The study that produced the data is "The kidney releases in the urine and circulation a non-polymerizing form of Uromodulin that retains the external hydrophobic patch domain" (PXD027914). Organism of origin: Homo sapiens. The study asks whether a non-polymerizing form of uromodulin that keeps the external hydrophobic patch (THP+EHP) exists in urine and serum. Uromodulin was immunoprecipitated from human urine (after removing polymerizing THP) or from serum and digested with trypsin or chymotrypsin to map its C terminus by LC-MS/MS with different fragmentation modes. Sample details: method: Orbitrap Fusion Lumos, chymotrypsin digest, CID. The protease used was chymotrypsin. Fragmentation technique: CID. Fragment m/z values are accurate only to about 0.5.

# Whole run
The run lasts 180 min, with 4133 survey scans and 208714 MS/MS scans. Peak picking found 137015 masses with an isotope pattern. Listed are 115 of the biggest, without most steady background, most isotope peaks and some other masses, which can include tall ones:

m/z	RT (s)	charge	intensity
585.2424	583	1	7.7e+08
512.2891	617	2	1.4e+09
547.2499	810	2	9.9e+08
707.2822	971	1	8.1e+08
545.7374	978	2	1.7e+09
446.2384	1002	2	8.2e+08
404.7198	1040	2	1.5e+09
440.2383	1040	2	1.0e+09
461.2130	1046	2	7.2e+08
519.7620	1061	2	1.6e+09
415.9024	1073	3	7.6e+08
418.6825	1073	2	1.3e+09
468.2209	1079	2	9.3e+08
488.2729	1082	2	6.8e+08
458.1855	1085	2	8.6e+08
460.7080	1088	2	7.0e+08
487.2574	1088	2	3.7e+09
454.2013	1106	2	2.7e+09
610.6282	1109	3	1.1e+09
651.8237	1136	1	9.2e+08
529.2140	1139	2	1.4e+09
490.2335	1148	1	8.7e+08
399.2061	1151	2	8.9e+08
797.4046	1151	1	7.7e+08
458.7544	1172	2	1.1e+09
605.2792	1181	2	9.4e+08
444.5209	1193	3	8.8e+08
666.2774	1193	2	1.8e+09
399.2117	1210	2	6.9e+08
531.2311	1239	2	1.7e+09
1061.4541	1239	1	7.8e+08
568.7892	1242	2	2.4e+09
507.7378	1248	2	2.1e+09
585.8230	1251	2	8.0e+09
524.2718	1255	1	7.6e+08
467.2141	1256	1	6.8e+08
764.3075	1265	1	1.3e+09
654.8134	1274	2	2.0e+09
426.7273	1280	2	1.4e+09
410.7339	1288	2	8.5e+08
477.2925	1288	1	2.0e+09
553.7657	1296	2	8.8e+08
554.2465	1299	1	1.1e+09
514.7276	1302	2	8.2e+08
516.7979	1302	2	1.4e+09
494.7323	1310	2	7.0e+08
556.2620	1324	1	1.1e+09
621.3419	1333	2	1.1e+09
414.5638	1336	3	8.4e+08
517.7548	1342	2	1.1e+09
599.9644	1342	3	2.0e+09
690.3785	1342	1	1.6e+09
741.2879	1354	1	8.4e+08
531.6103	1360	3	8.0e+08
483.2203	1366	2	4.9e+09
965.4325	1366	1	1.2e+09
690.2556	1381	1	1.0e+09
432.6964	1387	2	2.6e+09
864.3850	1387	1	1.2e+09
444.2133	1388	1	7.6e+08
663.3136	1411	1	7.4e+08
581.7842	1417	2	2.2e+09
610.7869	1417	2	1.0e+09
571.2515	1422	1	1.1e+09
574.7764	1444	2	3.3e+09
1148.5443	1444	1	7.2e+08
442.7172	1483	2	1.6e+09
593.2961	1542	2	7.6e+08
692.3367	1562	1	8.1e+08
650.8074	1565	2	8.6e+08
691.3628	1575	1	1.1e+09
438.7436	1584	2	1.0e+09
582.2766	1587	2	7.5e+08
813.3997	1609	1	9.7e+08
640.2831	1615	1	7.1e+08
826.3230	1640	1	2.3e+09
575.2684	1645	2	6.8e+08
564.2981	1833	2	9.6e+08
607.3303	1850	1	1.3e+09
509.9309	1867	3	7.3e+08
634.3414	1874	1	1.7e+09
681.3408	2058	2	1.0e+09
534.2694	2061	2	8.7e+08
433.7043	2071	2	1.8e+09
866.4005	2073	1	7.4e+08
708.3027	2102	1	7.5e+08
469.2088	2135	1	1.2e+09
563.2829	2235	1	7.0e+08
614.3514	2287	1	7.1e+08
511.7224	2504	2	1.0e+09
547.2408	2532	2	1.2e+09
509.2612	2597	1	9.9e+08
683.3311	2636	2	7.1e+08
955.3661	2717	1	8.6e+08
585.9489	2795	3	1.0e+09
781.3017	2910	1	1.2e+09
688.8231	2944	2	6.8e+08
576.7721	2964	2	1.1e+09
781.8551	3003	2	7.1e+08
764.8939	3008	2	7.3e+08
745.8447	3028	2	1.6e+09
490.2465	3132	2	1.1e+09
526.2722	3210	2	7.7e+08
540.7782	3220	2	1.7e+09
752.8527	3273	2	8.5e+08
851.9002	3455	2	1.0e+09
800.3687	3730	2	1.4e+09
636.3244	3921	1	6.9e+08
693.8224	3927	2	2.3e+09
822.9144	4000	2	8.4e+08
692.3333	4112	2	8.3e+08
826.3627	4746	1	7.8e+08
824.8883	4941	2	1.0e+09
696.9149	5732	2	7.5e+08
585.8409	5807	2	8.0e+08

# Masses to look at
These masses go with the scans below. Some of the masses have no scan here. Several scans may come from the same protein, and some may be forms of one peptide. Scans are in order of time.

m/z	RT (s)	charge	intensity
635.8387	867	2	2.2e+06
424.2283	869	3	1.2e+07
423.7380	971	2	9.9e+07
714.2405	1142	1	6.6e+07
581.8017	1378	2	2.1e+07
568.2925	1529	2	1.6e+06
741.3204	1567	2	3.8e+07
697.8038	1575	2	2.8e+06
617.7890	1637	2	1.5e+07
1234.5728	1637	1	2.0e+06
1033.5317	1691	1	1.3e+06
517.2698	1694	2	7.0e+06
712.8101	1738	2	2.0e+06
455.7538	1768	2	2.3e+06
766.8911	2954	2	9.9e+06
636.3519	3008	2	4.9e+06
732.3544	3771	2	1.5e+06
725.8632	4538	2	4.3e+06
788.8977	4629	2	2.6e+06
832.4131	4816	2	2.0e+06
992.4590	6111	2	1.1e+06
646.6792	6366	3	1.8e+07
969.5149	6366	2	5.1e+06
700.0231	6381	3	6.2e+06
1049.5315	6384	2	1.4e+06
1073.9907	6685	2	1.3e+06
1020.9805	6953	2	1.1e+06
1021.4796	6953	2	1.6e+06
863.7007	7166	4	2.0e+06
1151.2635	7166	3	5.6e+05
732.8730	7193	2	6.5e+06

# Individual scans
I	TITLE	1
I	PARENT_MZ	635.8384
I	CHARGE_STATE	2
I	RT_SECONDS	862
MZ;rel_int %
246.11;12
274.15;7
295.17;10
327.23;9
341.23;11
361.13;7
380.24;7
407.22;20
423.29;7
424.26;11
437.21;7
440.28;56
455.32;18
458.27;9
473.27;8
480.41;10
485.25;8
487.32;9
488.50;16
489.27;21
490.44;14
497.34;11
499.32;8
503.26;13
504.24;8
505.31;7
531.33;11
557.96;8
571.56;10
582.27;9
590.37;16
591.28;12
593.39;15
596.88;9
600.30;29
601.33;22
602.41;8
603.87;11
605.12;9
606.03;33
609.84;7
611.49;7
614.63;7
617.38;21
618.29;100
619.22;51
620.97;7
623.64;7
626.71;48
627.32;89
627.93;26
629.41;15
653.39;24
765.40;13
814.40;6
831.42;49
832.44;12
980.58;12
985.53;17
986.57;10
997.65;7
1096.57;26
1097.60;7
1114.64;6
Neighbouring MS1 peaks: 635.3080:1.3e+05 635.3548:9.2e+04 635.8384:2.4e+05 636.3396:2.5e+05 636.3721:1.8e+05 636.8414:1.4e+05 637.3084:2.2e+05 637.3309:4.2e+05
Peak labels:
440.28 y_4
653.39 y_6 +GR
327.23 y_6^2+
997.65 y_9 +SKE
499.32 y_9^2+
274.15 b_2 +C[+57.0215]I
361.13 b_3 +S
489.27 b_4 +K
618.29 b_5 +E
831.42 b_7 +GR
1096.57 b_10 +PPA
423.29 y_4-NH3
765.40 y_7-NH3
980.58 y_9-NH3
600.30 b_5-H2O
814.40 b_7-NH3
246.11 y_2 or a_2
627.32 p-H2O^2+
619.22 b_5 isotope
832.44 b_7 isotope
1097.60 b_10 isotope
Candidates:
1. C[+57.0215]ISKEGRPPAR [high]

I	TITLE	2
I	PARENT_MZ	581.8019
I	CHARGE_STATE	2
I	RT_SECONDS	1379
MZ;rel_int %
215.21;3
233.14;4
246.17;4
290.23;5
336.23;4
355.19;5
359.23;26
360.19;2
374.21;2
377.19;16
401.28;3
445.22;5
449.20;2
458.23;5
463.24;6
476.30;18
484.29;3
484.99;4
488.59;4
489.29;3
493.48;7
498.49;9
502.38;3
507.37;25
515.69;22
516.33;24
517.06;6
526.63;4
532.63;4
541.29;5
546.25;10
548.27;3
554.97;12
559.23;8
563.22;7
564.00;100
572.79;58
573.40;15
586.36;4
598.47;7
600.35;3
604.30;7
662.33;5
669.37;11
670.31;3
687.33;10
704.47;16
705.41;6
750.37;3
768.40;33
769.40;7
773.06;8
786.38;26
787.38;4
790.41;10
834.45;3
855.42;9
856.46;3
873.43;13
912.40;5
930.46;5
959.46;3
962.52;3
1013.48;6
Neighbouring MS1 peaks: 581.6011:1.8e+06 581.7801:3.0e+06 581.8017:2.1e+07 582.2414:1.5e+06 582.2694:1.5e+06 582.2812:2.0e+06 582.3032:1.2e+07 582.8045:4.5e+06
Peak labels:
233.14 y_2 +TL
290.23 y_3 +G
377.19 y_4 +S
476.30 y_5 +V
604.30 y_6 +Q
834.45 y_8 +ET
962.52 y_9 +K
559.23 b_5
687.33 b_6 +Q
786.38 b_7 +V
873.43 b_8 +S
930.46 b_9 +G
516.33 b_10^2+ +T
215.21 y_2-H2O
359.23 y_4-H2O
586.36 y_6-H2O
541.29 b_5-H2O
669.37 b_6-H2O
768.40 b_7-H2O
855.42 b_8-H2O
912.40 b_9-H2O
1013.48 b_10-H2O
572.79 p-H2O^2+
787.38 b_7 isotope
Candidates:
1. EAKETQVSGTL [high]

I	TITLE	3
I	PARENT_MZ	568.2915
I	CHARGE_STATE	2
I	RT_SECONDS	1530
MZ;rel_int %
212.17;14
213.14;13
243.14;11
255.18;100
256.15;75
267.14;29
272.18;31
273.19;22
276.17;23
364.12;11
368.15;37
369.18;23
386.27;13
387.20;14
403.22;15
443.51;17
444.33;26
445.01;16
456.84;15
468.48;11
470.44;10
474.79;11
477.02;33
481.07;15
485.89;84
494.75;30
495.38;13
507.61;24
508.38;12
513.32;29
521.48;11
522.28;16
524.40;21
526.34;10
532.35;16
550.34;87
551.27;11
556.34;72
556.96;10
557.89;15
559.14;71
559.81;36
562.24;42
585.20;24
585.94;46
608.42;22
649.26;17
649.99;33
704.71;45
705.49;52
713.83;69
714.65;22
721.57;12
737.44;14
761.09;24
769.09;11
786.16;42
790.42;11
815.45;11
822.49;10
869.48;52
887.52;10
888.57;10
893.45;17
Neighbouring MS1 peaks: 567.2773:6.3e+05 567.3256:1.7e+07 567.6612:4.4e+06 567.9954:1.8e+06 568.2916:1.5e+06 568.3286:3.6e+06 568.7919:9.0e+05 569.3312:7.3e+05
Peak labels:
267.14 y_2 +TF
822.49 y_7
893.45 y_8 +A
243.14 b_2 +NQ
869.48 b_8
485.89 b_9^2+ +T
559.14 p-H2O^2+
Candidates:
1. NQAEAQKVTF [fairly high]

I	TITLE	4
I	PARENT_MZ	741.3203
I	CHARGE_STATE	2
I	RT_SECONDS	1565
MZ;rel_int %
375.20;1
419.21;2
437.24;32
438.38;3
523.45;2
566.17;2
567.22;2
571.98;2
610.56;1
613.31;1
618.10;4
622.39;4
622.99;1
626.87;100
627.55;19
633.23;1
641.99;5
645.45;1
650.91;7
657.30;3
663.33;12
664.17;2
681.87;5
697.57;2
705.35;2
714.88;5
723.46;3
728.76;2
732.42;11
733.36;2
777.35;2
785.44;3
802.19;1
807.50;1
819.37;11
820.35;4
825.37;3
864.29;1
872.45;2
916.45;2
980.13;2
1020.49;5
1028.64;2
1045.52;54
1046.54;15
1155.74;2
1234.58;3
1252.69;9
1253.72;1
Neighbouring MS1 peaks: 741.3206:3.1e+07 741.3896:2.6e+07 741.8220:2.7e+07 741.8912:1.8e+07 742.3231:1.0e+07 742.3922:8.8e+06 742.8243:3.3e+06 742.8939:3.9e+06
Peak labels:
437.24 y_4
663.33 y_6 +PE
1020.49 y_9 +RSN
1234.58 y_11 +DV
705.35 b_6
819.37 b_7 +N
916.45 b_8 +P
1045.52 b_9 +E
622.39 b_11^2+ +PT
650.91 b_12^2+ +G
419.21 y_4-H2O
732.42 p-H2O^2+
438.38 y_4 isotope
664.17 y_6 isotope
820.35 b_7 isotope
1046.54 b_9 isotope
Candidates:
1. SC[+57.0215]DVRSNPEPTGY [high]

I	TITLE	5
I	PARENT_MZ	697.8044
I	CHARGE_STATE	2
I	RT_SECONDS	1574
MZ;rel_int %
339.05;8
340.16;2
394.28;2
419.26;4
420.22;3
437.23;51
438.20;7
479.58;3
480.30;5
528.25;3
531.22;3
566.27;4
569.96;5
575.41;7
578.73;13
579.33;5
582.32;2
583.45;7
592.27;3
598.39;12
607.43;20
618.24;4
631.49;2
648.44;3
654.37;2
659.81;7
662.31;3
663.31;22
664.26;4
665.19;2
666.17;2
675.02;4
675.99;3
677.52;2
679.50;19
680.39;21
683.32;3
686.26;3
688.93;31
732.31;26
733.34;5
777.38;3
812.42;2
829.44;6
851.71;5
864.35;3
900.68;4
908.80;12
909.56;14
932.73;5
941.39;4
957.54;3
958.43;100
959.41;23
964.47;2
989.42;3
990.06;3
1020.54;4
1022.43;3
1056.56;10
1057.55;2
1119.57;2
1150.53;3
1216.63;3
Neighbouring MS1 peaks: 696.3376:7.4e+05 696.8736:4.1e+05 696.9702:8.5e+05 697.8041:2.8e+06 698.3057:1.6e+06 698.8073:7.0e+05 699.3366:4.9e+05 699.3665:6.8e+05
Relative to scan 4, the neutral mass is about 87.03 Da lighter. The peaks in common include that scan's y_4, y_6 and y_9. Shifted by that mass, divided by the ion's charge: that scan's b_6 to 618.24 (b_5 here), b_7 to 732.31 (b_6 here), b_8 to 829.44 (b_7 here), b_9 to 958.43 (b_8 here), b_11^2+ to 578.73 (b_10^2+ here).
Peak labels:
340.16 y_3 +TGY
437.23 y_4 +P
566.27 y_5 +E
663.31 y_6 +P
777.38 y_7 +N
864.35 y_8 +S
1020.54 y_9 +R
1119.57 y_10 +V
531.22 b_4
618.24 b_5 +S
732.31 b_6 +N
829.44 b_7 +P
958.43 b_8 +E
578.73 b_10^2+ +PT
607.43 b_11^2+ +G
419.26 y_4-H2O
1216.63 y_11-H2O
812.42 b_7-NH3
941.39 b_8-NH3
598.39 b_11-H2O^2+
688.93 p-H2O^2+
438.20 y_4 isotope
664.26 y_6 isotope
733.34 b_6 isotope
959.41 b_8 isotope
Candidates:
1. C[+57.0215]DVRSNPEPTGY [high]

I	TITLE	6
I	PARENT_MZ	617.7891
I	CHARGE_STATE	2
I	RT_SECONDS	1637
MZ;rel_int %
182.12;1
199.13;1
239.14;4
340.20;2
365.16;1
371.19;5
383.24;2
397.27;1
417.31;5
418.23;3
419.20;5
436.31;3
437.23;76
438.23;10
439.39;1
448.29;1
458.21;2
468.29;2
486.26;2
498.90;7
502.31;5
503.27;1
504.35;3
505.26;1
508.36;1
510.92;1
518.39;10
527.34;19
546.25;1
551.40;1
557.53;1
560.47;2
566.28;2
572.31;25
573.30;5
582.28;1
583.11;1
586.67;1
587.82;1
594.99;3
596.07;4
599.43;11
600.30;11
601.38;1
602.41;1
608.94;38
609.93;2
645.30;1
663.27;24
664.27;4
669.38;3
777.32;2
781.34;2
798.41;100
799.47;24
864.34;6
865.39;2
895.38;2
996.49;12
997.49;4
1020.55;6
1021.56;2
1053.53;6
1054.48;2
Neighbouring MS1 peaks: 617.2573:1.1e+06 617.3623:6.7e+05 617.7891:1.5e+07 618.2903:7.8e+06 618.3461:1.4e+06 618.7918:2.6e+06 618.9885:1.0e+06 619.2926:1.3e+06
Against scan 5, this peptide measures about 160.03 Da lighter. The peaks in common include that scan's y_4, y_6, y_7, y_8 and y_9. Moved by the same mass: scan 5's b_4 to 371.19 (b_3 here), b_5 to 458.21 (b_4 here), b_6 to 572.31 (b_5 here), b_7 to 669.38 (b_6 here), b_8 to 798.41 (b_7 here).
Peak labels:
239.14 y_2 +GY
437.23 y_4 +PT
663.27 y_6 +PE
777.32 y_7 +N
864.34 y_8 +S
1020.55 y_9 +R
560.47 y_10^2+ +V
371.19 b_3 +DVR
458.21 b_4 +S
572.31 b_5 +N
669.38 b_6 +P
798.41 b_7 +E
996.49 b_9 +PT
498.90 b_9^2+
1053.53 b_10 +G
527.34 b_10^2+
419.20 y_4-H2O
518.39 b_10-H2O^2+
608.94 p-H2O^2+
438.23 y_4 isotope
573.30 b_5 isotope
664.27 y_6 isotope
799.47 b_7 isotope
865.39 y_8 isotope
997.49 b_9 isotope
1021.56 y_9 isotope
1054.48 b_10 isotope
Candidates:
1. DVRSNPEPTGY [high]

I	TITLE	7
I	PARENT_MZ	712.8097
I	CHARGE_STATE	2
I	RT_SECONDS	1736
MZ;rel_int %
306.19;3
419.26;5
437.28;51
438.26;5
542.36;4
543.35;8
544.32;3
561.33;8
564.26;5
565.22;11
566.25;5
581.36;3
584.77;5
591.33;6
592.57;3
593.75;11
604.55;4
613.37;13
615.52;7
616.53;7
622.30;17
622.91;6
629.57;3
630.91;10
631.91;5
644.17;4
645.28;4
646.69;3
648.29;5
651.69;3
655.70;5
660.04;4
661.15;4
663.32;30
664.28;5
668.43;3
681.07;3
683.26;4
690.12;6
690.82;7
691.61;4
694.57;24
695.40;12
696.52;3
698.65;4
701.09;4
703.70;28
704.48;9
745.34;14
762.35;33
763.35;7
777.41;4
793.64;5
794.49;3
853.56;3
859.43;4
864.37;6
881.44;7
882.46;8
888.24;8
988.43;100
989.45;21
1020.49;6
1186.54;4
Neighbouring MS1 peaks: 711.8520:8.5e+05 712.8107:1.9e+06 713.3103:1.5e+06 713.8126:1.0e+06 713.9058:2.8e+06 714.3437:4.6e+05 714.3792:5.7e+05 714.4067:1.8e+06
Relative to scan 4, this peptide measures about 57.02 Da lighter. Recurring here: scan 4's y_4, y_6 and y_9. Moved by the same mass, divided by the ion's charge: that scan's b_6 to 648.29, b_7 to 762.35, b_8 to 859.43, b_9 to 988.43, b_11^2+ to 593.75.
Peak labels:
437.28 y_4
566.25 y_5 +E
663.32 y_6 +P
777.41 y_7 +N
864.37 y_8 +S
1020.49 y_9 +R
306.19 b_3 +SCD
561.33 b_5 +VR
648.29 b_6 +S
762.35 b_7 +N
859.43 b_8 +P
988.43 b_9 +E
1186.54 b_11 +PT
593.75 b_11^2+
622.30 b_12^2+ +G
419.26 y_4-H2O
645.28 y_6-H2O
745.34 b_7-NH3
613.37 b_12-H2O^2+
703.70 p-H2O^2+
438.26 y_4 isotope
664.28 y_6 isotope
763.35 b_7 isotope
989.45 b_9 isotope
Candidates:
1. SCDVRSNPEPTGY [high]

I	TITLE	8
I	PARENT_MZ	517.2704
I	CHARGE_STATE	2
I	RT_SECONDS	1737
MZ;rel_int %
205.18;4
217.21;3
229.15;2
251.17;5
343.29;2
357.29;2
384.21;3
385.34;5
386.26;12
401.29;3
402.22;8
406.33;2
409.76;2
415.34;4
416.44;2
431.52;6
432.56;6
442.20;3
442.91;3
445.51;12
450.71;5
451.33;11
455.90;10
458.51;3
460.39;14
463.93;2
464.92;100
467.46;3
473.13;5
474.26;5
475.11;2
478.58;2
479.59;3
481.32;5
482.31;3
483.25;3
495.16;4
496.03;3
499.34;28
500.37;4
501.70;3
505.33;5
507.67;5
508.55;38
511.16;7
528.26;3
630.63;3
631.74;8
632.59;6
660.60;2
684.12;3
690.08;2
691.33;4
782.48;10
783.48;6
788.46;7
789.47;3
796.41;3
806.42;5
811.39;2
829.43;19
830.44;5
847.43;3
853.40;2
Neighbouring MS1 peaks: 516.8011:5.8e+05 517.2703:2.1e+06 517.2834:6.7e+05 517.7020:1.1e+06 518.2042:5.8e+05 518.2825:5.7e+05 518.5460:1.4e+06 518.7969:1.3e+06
Peak labels:
205.18 y_2 +VS
528.26 y_5 +PPE
691.33 y_6 +Y
847.43 y_7 +R
343.29 b_3 +SVR
829.43 b_7
811.39 b_7-H2O
455.90 b_8-H2O^2+
464.92 b_8^2+ or y_8-H2O^2+
508.55 p-H2O^2+
Candidates:
1. SVRYPPEVS [high]

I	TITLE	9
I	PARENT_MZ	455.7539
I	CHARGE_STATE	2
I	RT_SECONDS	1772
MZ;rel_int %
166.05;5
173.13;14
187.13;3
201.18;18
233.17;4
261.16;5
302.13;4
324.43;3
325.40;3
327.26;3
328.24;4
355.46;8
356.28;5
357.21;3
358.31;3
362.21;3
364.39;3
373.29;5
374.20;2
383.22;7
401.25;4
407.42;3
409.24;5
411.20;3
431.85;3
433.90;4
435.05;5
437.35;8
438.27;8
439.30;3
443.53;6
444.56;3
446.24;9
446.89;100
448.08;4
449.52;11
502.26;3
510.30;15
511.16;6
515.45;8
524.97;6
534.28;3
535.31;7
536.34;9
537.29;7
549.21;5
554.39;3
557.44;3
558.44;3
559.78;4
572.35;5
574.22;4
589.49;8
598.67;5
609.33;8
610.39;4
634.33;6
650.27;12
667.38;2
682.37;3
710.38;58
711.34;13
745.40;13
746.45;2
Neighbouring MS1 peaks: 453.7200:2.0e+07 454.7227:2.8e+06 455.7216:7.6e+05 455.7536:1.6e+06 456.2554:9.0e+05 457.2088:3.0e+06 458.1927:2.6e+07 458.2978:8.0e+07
Peak labels:
166.05 y_1 +F
409.24 y_3 +SR
510.30 y_4 +T
609.33 y_5 +V
710.38 y_6 +T
201.18 b_2 +TV
302.13 b_3 +T
401.25 b_4 +V
502.26 b_5 +T
745.40 b_7 +SR
383.22 b_4-H2O
173.13 a_2
446.89 p-H2O^2+
511.16 y_4 isotope
610.39 y_5 isotope
711.34 y_6 isotope
746.45 b_7 isotope
Candidates:
1. TVTVTSRF [high]

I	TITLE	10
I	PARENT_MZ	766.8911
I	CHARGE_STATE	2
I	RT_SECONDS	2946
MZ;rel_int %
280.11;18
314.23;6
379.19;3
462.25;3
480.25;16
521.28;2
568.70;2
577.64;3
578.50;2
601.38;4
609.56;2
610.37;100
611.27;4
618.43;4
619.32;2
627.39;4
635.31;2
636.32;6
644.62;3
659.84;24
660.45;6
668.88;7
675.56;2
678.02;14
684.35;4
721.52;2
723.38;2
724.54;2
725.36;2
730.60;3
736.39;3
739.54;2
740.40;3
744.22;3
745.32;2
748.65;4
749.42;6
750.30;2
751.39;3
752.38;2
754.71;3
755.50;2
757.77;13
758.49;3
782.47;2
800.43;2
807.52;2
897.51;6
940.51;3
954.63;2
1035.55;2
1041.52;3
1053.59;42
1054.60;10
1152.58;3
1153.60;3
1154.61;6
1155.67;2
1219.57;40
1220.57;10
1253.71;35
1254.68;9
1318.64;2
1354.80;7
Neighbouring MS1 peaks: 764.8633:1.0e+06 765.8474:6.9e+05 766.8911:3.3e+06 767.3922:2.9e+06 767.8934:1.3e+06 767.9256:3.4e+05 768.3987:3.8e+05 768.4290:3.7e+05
Peak labels:
280.11 y_2 +TC[+57.0215]
379.19 y_3 +V
480.25 y_4 +T
636.32 y_6 +GV
751.39 y_7 +D
1219.57 y_12
610.37 y_12^2+
1318.64 y_13 +V
659.84 y_13^2+
314.23 b_3 +TLV
782.47 b_8
897.51 b_9 +D
954.63 b_10 +G
1053.59 b_11 +V
1154.61 b_12 +T
1253.71 b_13 +V
1354.80 b_14 +T
678.02 b_14^2+
462.25 y_4-H2O
757.77 p-H2O^2+
1054.60 b_11 isotope
1155.67 b_12 isotope
1220.57 y_12 isotope
1254.68 b_13 isotope
Candidates:
1. TLVPSGRADGVTVTC[+57.0215] [high]

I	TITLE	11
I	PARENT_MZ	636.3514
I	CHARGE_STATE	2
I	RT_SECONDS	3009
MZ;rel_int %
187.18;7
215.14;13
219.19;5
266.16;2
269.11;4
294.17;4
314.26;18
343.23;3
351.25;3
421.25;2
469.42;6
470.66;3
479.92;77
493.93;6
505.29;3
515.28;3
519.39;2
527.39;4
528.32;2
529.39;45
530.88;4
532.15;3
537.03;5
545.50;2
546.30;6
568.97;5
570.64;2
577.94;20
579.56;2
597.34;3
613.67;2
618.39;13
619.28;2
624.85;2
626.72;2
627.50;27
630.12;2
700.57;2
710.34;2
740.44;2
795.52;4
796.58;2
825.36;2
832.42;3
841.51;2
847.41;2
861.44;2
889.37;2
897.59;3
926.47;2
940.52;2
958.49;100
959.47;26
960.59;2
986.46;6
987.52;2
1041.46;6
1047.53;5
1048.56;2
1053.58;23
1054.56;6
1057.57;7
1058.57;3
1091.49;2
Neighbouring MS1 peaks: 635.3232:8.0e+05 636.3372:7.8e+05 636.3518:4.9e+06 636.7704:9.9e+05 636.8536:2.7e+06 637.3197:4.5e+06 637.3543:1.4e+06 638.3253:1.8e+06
Against scan 10, this peptide measures about 261.08 Da lighter. The peaks in common include that scan's b_3, b_9 and b_11. Moved by the same mass, divided by the ion's charge: that scan's y_4 to 219.19 (y_2 here), y_12 to 958.49 (y_10 here), y_12^2+ to 479.92 (y_10^2+ here), y_13 to 1057.57 (y_11 here), y_13^2+ to 529.39 (y_11^2+ here).
Peak labels:
219.19 y_2 +TV
861.44 y_9
958.49 y_10 +P
479.92 y_10^2+
1057.57 y_11 +V
529.39 y_11^2+
215.14 b_2 +TL
314.26 b_3 +V
897.59 b_9
1053.58 b_11 +GV
577.94 b_12^2+ +T
940.52 y_10-H2O
187.18 a_2
926.47 a_10
627.50 p-H2O^2+
959.47 y_10 isotope
1054.56 b_11 isotope
1058.57 y_11 isotope
Candidates:
1. TLVPSGRADGVTV [high]

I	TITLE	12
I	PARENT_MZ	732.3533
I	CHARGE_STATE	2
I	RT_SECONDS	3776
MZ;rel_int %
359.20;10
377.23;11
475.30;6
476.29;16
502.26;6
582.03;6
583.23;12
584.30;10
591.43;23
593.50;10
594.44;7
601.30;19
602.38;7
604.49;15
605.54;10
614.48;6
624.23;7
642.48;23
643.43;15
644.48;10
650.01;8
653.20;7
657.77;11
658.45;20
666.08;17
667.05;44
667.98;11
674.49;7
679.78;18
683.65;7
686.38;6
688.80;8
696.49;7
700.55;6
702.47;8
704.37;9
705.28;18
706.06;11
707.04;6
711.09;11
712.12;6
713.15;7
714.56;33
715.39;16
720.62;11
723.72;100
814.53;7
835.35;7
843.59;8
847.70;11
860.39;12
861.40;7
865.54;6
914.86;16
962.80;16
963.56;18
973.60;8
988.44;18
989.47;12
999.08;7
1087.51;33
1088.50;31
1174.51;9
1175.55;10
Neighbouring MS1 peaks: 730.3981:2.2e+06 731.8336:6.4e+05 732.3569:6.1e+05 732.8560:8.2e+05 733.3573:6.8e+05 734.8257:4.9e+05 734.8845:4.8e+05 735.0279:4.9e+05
Against scan 2, this peptide measures about 301.10 Da heavier. Shared peaks include that scan's y_4 and y_5. Moved by the same mass, divided by the ion's charge: that scan's b_5 to 860.39 (b_7 here), b_6 to 988.44 (b_8 here), b_7 to 1087.51 (b_9 here), b_8 to 1174.51 (b_10 here), b_10^2+ to 667.05 (b_12^2+ here).
Peak labels:
377.23 y_4
476.29 y_5 +V
705.28 y_7 +TQ
582.03 y_11^2+
502.26 b_4
860.39 b_7 +KET
988.44 b_8 +Q
1087.51 b_9 +V
1174.51 b_10 +S
667.05 b_12^2+ +GT
359.20 y_4-H2O
723.72 p-H2O^2+
861.40 b_7 isotope
989.47 b_8 isotope
Candidates:
1. DWEAKETQVSGTL [high]

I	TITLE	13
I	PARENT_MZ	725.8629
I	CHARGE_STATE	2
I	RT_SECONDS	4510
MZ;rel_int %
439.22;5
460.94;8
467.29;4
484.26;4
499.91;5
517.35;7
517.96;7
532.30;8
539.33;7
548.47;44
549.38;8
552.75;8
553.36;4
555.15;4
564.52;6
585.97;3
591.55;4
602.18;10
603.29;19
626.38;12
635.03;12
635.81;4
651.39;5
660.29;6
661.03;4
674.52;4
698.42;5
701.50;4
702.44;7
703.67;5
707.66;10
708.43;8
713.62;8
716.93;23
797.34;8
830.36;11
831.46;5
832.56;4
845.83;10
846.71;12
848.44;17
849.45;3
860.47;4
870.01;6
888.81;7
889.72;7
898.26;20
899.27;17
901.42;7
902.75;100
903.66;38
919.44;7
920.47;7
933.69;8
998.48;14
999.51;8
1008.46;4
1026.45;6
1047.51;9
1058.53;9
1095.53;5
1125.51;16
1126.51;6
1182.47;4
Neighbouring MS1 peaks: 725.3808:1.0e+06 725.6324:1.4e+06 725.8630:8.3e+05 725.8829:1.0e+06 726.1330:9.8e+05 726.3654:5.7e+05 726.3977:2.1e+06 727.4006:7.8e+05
Peak labels:
532.30 y_5
603.29 y_6 +A
702.44 y_7 +V
860.47 y_9 +SA
1058.53 y_11 +PT
848.44 b_9
919.44 b_10 +A
1047.51 b_11 +Q
660.29 b_7-H2O
830.36 b_9-H2O
901.42 b_10-H2O
716.93 p-H2O^2+
831.46 b_9-H2O isotope
849.45 b_9 isotope
Candidates:
1. SGTFPTSAVAQGSQL [fairly high]

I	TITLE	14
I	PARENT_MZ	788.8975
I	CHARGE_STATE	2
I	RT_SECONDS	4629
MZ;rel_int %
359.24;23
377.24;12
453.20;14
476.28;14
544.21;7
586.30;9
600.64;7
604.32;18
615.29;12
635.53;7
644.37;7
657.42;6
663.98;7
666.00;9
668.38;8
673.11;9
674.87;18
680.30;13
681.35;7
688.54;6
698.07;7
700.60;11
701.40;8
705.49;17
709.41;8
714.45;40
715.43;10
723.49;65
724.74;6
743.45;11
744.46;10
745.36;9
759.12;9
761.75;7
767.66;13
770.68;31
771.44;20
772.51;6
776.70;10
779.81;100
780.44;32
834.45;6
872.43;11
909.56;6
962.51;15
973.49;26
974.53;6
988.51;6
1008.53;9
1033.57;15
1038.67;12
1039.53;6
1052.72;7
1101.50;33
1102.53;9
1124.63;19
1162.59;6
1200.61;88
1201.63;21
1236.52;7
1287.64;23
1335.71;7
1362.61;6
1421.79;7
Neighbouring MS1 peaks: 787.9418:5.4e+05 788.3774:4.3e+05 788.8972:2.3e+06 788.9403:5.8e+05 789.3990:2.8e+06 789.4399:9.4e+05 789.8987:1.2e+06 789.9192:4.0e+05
Against scan 12, the neutral mass is about 113.09 Da heavier. The peaks in common include that scan's y_4, y_5 and y_7. Moved by the same mass: scan 12's b_4 to 615.29 (b_5 here), b_7 to 973.49 (b_8 here), b_8 to 1101.50 (b_9 here), b_9 to 1200.61 (b_10 here), b_10 to 1287.64 (b_11 here).
Peak labels:
377.24 y_4
476.28 y_5 +V
604.32 y_6 +Q
705.49 y_7 +T
834.45 y_8 +E
962.51 y_9 +K
1033.57 y_10 +A
1162.59 y_11 +E
674.87 y_12^2+ +W
544.21 b_4
615.29 b_5 +A
743.45 b_6 +K
872.43 b_7 +E
973.49 b_8 +T
1101.50 b_9 +Q
1200.61 b_10 +V
1287.64 b_11 +S
644.37 b_11^2+
359.24 y_4-H2O
586.30 y_6-H2O
666.00 y_12-H2O^2+
723.49 b_13^2+ or y_13-H2O^2+
779.81 p-H2O^2+
974.53 b_8 isotope
1102.53 b_9 isotope
1201.63 b_10 isotope
Candidates:
1. LDWEAKETQVSGTL [high]

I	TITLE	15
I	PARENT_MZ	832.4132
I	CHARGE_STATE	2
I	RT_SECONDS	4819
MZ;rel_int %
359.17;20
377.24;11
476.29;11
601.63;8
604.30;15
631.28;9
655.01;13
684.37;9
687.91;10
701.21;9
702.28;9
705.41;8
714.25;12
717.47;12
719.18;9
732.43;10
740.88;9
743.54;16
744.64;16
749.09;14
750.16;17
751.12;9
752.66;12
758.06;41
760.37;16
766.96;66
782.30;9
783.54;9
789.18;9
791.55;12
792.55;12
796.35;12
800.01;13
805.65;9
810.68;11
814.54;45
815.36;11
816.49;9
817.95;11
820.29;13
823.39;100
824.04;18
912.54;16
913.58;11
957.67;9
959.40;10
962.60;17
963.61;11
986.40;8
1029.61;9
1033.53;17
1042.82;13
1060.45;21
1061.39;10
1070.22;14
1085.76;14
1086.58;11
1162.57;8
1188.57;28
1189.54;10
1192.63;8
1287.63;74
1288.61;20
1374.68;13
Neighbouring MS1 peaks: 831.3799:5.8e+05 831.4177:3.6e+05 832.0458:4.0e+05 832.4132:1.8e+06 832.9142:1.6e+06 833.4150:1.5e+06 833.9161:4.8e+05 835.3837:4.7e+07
Compared with scan 14, the neutral mass is about 87.03 Da heavier. Recurring here: that scan's y_4, y_5, y_6, y_7, y_9, y_10 and y_11. Moved by the same mass: scan 14's b_4 to 631.28 (b_5 here), b_5 to 702.28 (b_6 here), b_7 to 959.40 (b_8 here), b_8 to 1060.45 (b_9 here), b_9 to 1188.57 (b_10 here).
Peak labels:
377.24 y_4
476.29 y_5 +V
604.30 y_6 +Q
705.41 y_7 +T
962.60 y_9 +KE
1033.53 y_10 +A
1162.57 y_11 +E
732.43 y_13^2+ +DW
631.28 b_5
702.28 b_6 +A
959.40 b_8 +KE
1060.45 b_9 +T
1188.57 b_10 +Q
1287.63 b_11 +V
1374.68 b_12 +S
766.96 b_14^2+ +GT
359.17 y_4-H2O
684.37 b_6-H2O
758.06 b_14-H2O^2+
823.39 p-H2O^2+
963.61 y_9 isotope
1061.39 b_9 isotope
1189.54 b_10 isotope
1288.61 b_11 isotope
Candidates:
1. SLDWEAKETQVSGTL [high]

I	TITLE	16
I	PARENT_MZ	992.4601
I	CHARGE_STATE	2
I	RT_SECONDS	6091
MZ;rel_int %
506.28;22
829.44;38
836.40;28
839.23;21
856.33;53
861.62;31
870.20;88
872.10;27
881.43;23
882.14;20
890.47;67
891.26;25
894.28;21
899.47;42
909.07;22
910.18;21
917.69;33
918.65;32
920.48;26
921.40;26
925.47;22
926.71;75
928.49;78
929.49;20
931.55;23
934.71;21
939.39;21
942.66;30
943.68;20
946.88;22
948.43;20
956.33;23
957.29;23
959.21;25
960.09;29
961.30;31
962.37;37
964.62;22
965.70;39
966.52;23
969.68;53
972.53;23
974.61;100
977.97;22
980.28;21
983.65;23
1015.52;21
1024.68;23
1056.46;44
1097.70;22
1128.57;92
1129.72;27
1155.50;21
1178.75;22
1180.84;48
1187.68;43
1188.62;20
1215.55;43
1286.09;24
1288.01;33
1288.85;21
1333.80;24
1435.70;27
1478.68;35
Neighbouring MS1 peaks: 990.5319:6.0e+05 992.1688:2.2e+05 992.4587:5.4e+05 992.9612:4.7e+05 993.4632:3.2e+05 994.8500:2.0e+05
Against scan 8, the neutral mass is about 950.38 Da heavier. Shared peaks include scan 8's b_7. Moved by the same mass: that scan's y_2 to 1155.50 (y_10 here), y_5 to 1478.68 (y_13 here).
Peak labels:
856.33 y_7
1056.46 y_9 +SI
1155.50 y_10 +V
1478.68 y_13 +PPE
899.47 y_15^2+ +RY
506.28 b_4
829.44 b_7 +PPE
928.49 b_8 +V
1015.52 b_9 +S
1128.57 b_10 +I
1215.55 b_11 +S
1435.70 b_13 +GY
890.47 b_16^2+ or y_15-H2O^2+
983.65 p-H2O^2+
929.49 b_8 isotope
1129.72 b_10 isotope
Candidates:
1. SVRYPPEVSISGYDDNW [high]

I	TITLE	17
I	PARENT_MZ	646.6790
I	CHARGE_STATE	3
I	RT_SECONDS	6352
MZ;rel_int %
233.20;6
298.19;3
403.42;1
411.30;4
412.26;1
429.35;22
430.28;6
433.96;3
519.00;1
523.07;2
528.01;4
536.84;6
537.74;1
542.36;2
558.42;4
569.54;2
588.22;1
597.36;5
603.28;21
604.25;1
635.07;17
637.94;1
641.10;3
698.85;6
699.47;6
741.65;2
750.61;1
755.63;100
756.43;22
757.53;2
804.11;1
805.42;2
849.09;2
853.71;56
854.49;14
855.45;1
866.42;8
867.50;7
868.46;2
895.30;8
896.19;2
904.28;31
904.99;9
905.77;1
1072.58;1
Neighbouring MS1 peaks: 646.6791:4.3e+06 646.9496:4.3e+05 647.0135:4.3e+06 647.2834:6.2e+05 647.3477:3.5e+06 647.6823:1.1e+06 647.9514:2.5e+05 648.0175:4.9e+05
Peak labels:
233.20 y_2 +TL
429.35 y_4 +PV
542.36 y_5 +I
558.42 b_9^2+
698.85 b_12^2+ +PAL
755.63 b_13^2+ +I
853.71 b_15^2+ +PV
904.28 b_16^2+ +T
603.28 b_16^3+
411.30 y_4-H2O
412.26 y_4-H2O isotope
430.28 y_4 isotope
Candidates:
1. KVEHESFEEPALIPVTL [high]

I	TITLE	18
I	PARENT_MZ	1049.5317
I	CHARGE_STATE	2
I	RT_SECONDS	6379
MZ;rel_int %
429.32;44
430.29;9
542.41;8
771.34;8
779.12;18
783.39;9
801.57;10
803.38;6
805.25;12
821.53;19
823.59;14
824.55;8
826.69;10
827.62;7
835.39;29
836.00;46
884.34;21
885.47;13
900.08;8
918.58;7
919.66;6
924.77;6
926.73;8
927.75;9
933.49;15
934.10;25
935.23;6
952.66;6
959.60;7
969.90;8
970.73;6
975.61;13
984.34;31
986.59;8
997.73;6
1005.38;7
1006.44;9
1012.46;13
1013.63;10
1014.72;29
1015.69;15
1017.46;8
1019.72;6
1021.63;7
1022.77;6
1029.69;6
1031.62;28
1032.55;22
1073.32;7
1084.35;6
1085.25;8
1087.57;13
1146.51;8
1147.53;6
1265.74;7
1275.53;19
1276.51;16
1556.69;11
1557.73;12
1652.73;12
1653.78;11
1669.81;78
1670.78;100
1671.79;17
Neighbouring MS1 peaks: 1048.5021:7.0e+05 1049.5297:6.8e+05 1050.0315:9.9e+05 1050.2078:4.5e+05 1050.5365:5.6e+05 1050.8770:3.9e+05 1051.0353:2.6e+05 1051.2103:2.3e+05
Compared with scan 17, the neutral mass is about 160.03 Da heavier. The peaks in common include scan 17's y_4 and y_5. Moved by the same mass, divided by the ion's charge: scan 17's b_12^2+ to 779.12 (b_13^2+ here), b_13^2+ to 835.39 (b_14^2+ here), b_15^2+ to 933.49 (b_16^2+ here), b_16^2+ to 984.34 (b_17^2+ here).
Peak labels:
429.32 y_4
542.41 y_5 +I
823.59 y_8 +PAL
952.66 y_9 +E
969.90 y_17^2+
783.39 b_6
1017.46 b_8 +SF
1146.51 b_9 +E
1275.53 b_10 +E
1556.69 b_13 +PAL
779.12 b_13^2+
1669.81 b_14 +I
835.39 b_14^2+
933.49 b_16^2+ +PV
984.34 b_17^2+ +T
1652.73 b_14-NH3
430.29 y_4 isotope
824.55 y_8 isotope
1147.53 b_9 isotope
1276.51 b_10 isotope
1557.73 b_13 isotope
1653.78 b_14-NH3 isotope
1670.78 b_14 isotope
Candidates:
1. C[+57.0215]KVEHESFEEPALIPVTL [high]

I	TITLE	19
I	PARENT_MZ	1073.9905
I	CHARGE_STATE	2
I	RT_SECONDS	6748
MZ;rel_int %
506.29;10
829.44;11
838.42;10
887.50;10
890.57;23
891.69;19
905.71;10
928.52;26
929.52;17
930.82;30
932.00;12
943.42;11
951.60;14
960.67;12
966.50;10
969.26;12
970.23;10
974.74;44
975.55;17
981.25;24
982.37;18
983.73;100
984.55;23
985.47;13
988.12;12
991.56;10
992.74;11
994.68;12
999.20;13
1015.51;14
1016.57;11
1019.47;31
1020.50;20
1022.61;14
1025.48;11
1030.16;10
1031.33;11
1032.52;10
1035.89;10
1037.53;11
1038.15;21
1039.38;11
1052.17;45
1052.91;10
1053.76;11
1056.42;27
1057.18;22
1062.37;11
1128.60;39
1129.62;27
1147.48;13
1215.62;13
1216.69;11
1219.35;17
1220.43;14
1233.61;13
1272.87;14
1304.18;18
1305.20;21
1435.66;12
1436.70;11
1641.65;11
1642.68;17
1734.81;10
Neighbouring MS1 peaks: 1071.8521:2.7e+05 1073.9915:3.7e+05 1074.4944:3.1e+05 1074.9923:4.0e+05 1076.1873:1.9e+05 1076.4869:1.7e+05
Relative to scan 16, the neutral mass is about 163.06 Da heavier. The peaks in common include scan 16's b_4, b_7, b_8, b_9, b_10, b_11 and b_13. Shifted by that mass, divided by the ion's charge: that scan's y_7 to 1019.47 (y_8 here), y_9 to 1219.35 (y_10 here), y_13 to 1641.65 (y_14 here), y_15^2+ to 981.25 (y_16^2+ here).
Peak labels:
1019.47 y_8
1219.35 y_10 +SI
1641.65 y_14
981.25 y_16^2+ +RY
506.29 b_4
829.44 b_7 +PPE
928.52 b_8 +V
1015.51 b_9 +S
1128.60 b_10 +I
1215.62 b_11 +S
1272.87 b_12 +G
1435.66 b_13 +Y
983.73 b_17^2+
974.74 b_17-H2O^2+
929.52 b_8 isotope
1016.57 b_9 isotope
1020.50 y_8 isotope
1129.62 b_10 isotope
1216.69 b_11 isotope
1220.43 y_10 isotope
1436.70 b_13 isotope
Candidates:
1. SVRYPPEVSISGYDDNWY [high]

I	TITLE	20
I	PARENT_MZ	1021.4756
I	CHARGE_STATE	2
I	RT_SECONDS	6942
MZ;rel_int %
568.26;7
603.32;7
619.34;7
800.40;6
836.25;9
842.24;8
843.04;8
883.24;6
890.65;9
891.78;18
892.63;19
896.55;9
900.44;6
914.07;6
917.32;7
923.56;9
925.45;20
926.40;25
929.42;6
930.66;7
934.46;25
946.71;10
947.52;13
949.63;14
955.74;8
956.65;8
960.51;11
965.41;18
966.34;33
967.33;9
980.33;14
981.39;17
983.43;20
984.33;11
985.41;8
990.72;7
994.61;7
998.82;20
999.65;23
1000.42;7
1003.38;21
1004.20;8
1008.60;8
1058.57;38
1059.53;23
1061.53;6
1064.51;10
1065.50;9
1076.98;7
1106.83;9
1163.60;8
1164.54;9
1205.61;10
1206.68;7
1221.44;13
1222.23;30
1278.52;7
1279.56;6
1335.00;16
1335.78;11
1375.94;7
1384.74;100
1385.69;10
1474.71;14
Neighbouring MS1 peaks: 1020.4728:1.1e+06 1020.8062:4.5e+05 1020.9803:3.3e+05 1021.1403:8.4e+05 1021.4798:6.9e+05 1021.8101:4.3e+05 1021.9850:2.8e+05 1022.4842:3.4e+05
Peak labels:
603.32 y_6
1058.57 y_11
1205.61 y_12 +F
836.25 b_8
983.43 b_9 +F
965.41 b_9-H2O
1163.60 b_11-H2O
984.33 b_9 isotope
1059.53 y_11 isotope
1206.68 y_12 isotope
Candidates:
1. DWSTTSGTFPTSAVAQGSQL at M+1 [low]

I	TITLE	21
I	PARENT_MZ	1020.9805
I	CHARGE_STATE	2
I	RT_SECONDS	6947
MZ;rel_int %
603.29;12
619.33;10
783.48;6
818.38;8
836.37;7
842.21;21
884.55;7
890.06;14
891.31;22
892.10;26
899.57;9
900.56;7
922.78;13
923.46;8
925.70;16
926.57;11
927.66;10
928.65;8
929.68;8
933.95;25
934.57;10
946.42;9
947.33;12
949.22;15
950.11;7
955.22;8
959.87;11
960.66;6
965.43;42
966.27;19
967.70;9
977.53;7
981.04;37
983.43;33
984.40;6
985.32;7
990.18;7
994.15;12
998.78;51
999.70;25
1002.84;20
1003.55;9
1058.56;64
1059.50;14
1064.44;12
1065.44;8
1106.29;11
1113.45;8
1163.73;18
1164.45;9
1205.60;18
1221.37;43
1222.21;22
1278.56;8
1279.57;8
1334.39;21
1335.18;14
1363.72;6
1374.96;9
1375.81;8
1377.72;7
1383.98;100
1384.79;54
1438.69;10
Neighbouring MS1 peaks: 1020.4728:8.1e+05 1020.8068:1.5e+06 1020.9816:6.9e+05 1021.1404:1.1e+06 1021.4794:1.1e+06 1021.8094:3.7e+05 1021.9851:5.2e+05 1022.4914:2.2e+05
Relative to scan 13, the neutral mass is about 590.24 Da heavier. Recurring here: that scan's y_6 and y_11. Shifted by that mass: that scan's b_9 to 1438.69 (b_14 here).
Peak labels:
603.29 y_6
1058.56 y_11
1205.60 y_12 +F
1363.72 y_14 +GT
836.37 b_8
983.43 b_9 +F
1438.69 b_14
818.38 b_8-H2O
965.43 b_9-H2O
966.27 b_9-H2O isotope
984.40 b_9 isotope
1059.50 y_11 isotope
Candidates:
1. DWSTTSGTFPTSAVAQGSQL [low]

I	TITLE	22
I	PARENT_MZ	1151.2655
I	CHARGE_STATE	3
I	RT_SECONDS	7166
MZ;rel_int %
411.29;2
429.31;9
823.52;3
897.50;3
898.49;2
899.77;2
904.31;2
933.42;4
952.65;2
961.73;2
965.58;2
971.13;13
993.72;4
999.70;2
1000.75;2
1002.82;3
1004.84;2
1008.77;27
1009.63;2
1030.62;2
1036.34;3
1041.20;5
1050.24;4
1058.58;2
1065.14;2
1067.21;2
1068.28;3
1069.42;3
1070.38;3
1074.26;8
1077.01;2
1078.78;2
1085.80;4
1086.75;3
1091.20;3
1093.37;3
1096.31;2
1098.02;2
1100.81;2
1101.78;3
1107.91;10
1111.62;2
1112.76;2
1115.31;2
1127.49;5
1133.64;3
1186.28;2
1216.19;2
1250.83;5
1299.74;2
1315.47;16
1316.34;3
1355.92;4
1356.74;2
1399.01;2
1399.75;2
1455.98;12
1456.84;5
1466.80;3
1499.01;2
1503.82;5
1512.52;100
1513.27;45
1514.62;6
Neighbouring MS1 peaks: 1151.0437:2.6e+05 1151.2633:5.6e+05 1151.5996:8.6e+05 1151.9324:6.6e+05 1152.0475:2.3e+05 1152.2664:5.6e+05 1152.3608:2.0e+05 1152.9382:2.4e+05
Relative to scan 18, the neutral mass is about 1353.73 Da heavier. The peaks in common include scan 18's y_4 and y_8. Shifted by that mass, divided by the ion's charge: that scan's b_13^2+ to 1455.98 (b_27^2+ here), b_14^2+ to 1512.52 (b_28^2+ here).
Peak labels:
429.31 y_4
823.52 y_8
897.50 b_9
1514.62 b_15
1112.76 b_21^2+
1186.28 b_22^2+ +F
1250.83 b_23^2+ +E
1455.98 b_27^2+
971.13 b_27^3+
1512.52 b_28^2+ +I
1107.91 b_31^3+ +PVT
1036.34 b_11-NH3
1008.77 b_28^3+ or y_28-H2O^3+
1315.47 y_12 or b_24^2+
Candidates:
1. TLVPSGRADGVTVTC[+57.0215]KVEHESFEEPALIPVTL [fairly high]

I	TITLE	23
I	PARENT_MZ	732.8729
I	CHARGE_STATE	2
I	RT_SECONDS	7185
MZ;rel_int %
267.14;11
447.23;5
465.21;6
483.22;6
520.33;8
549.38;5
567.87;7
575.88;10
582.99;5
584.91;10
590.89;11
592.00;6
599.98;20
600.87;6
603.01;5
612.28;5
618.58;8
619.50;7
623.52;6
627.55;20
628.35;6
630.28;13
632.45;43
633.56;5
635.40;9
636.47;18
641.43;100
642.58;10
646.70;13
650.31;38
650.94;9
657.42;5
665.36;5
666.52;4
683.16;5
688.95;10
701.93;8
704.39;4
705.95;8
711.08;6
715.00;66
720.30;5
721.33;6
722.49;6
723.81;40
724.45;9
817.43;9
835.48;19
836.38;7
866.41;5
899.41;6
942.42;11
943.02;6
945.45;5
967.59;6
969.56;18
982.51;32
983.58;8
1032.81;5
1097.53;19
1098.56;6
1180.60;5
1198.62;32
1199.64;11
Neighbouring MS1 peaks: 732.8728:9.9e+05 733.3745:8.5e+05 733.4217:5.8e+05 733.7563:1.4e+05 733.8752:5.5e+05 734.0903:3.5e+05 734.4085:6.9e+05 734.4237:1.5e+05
Peak labels:
267.14 y_2 +TF
483.22 y_4 +N[+0.9840]T
630.28 y_5 +F
945.45 y_8 +DSL
520.33 b_5
635.40 b_6 +D
722.49 b_7 +S
835.48 b_8 +L
982.51 b_9 +F
1097.53 b_10 +N[+0.9840]
1198.62 b_11 +T
599.98 b_11^2+
650.31 b_12^2+ +T
465.21 y_4-H2O
612.28 y_5-H2O
704.39 b_7-H2O
817.43 b_8-H2O
1180.60 b_11-H2O
723.81 p-H2O^2+
836.38 b_8 isotope
983.58 b_9 isotope
1199.64 b_11 isotope
Candidates:
1. VIHAVDSLFN[+0.9840]TTF [high]

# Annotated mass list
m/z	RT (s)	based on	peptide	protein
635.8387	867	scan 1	C[+57.0215]ISKEGRPPAR	NECTIN2
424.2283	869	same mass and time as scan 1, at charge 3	C[+57.0215]ISKEGRPPAR	NECTIN2
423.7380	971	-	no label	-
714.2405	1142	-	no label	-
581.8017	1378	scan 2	EAKETQVSGTL	NECTIN2
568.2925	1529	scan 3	NQAEAQKVTF	NECTIN2
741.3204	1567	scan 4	SC[+57.0215]DVRSNPEPTGY	NECTIN2
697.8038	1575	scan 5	C[+57.0215]DVRSNPEPTGY	NECTIN2
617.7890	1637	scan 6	DVRSNPEPTGY	NECTIN2
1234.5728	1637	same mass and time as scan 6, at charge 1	DVRSNPEPTGY	NECTIN2
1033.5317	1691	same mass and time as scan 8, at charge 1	SVRYPPEVS	NECTIN2
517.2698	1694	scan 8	SVRYPPEVS	NECTIN2
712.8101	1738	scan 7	SCDVRSNPEPTGY	NECTIN2
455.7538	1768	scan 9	TVTVTSRF	NECTIN2
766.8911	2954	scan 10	TLVPSGRADGVTVTC[+57.0215]	NECTIN2
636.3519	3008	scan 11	TLVPSGRADGVTV	NECTIN2
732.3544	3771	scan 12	DWEAKETQVSGTL	NECTIN2
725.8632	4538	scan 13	SGTFPTSAVAQGSQL	NECTIN2
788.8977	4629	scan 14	LDWEAKETQVSGTL	NECTIN2
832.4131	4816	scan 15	SLDWEAKETQVSGTL	NECTIN2
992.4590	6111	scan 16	SVRYPPEVSISGYDDNW	NECTIN2
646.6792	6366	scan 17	KVEHESFEEPALIPVTL	NECTIN2
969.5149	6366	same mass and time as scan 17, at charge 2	KVEHESFEEPALIPVTL	NECTIN2
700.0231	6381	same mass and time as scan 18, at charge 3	C[+57.0215]KVEHESFEEPALIPVTL	NECTIN2
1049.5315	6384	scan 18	C[+57.0215]KVEHESFEEPALIPVTL	NECTIN2
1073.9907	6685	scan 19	SVRYPPEVSISGYDDNWY	NECTIN2
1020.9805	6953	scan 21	DWSTTSGTFPTSAVAQGSQL (uncertain)	NECTIN2, if the peptide is right
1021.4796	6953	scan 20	DWSTTSGTFPTSAVAQGSQL at M+1 (uncertain)	NECTIN2, if the peptide is right
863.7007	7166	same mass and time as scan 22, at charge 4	TLVPSGRADGVTVTC[+57.0215]KVEHESFEEPALIPVTL	NECTIN2
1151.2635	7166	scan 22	TLVPSGRADGVTVTC[+57.0215]KVEHESFEEPALIPVTL	NECTIN2
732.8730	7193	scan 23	VIHAVDSLFN[+0.9840]TTF	NECTIN2

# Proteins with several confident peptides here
- Scans 1, 2, 3, 4, 5, 6, 7, 8, 9, 10, 11, 12, 13, 14, 15, 16, 17, 18, 19, 22 and 23: 20 peptides of Nectin-2 (NECTIN2, Q92692). These scans cover residues 164-173, 183-193, 199-213, 216-273, 282-294 and 300-327 of its 538 residues. Scans 20 and 21 may belong here too.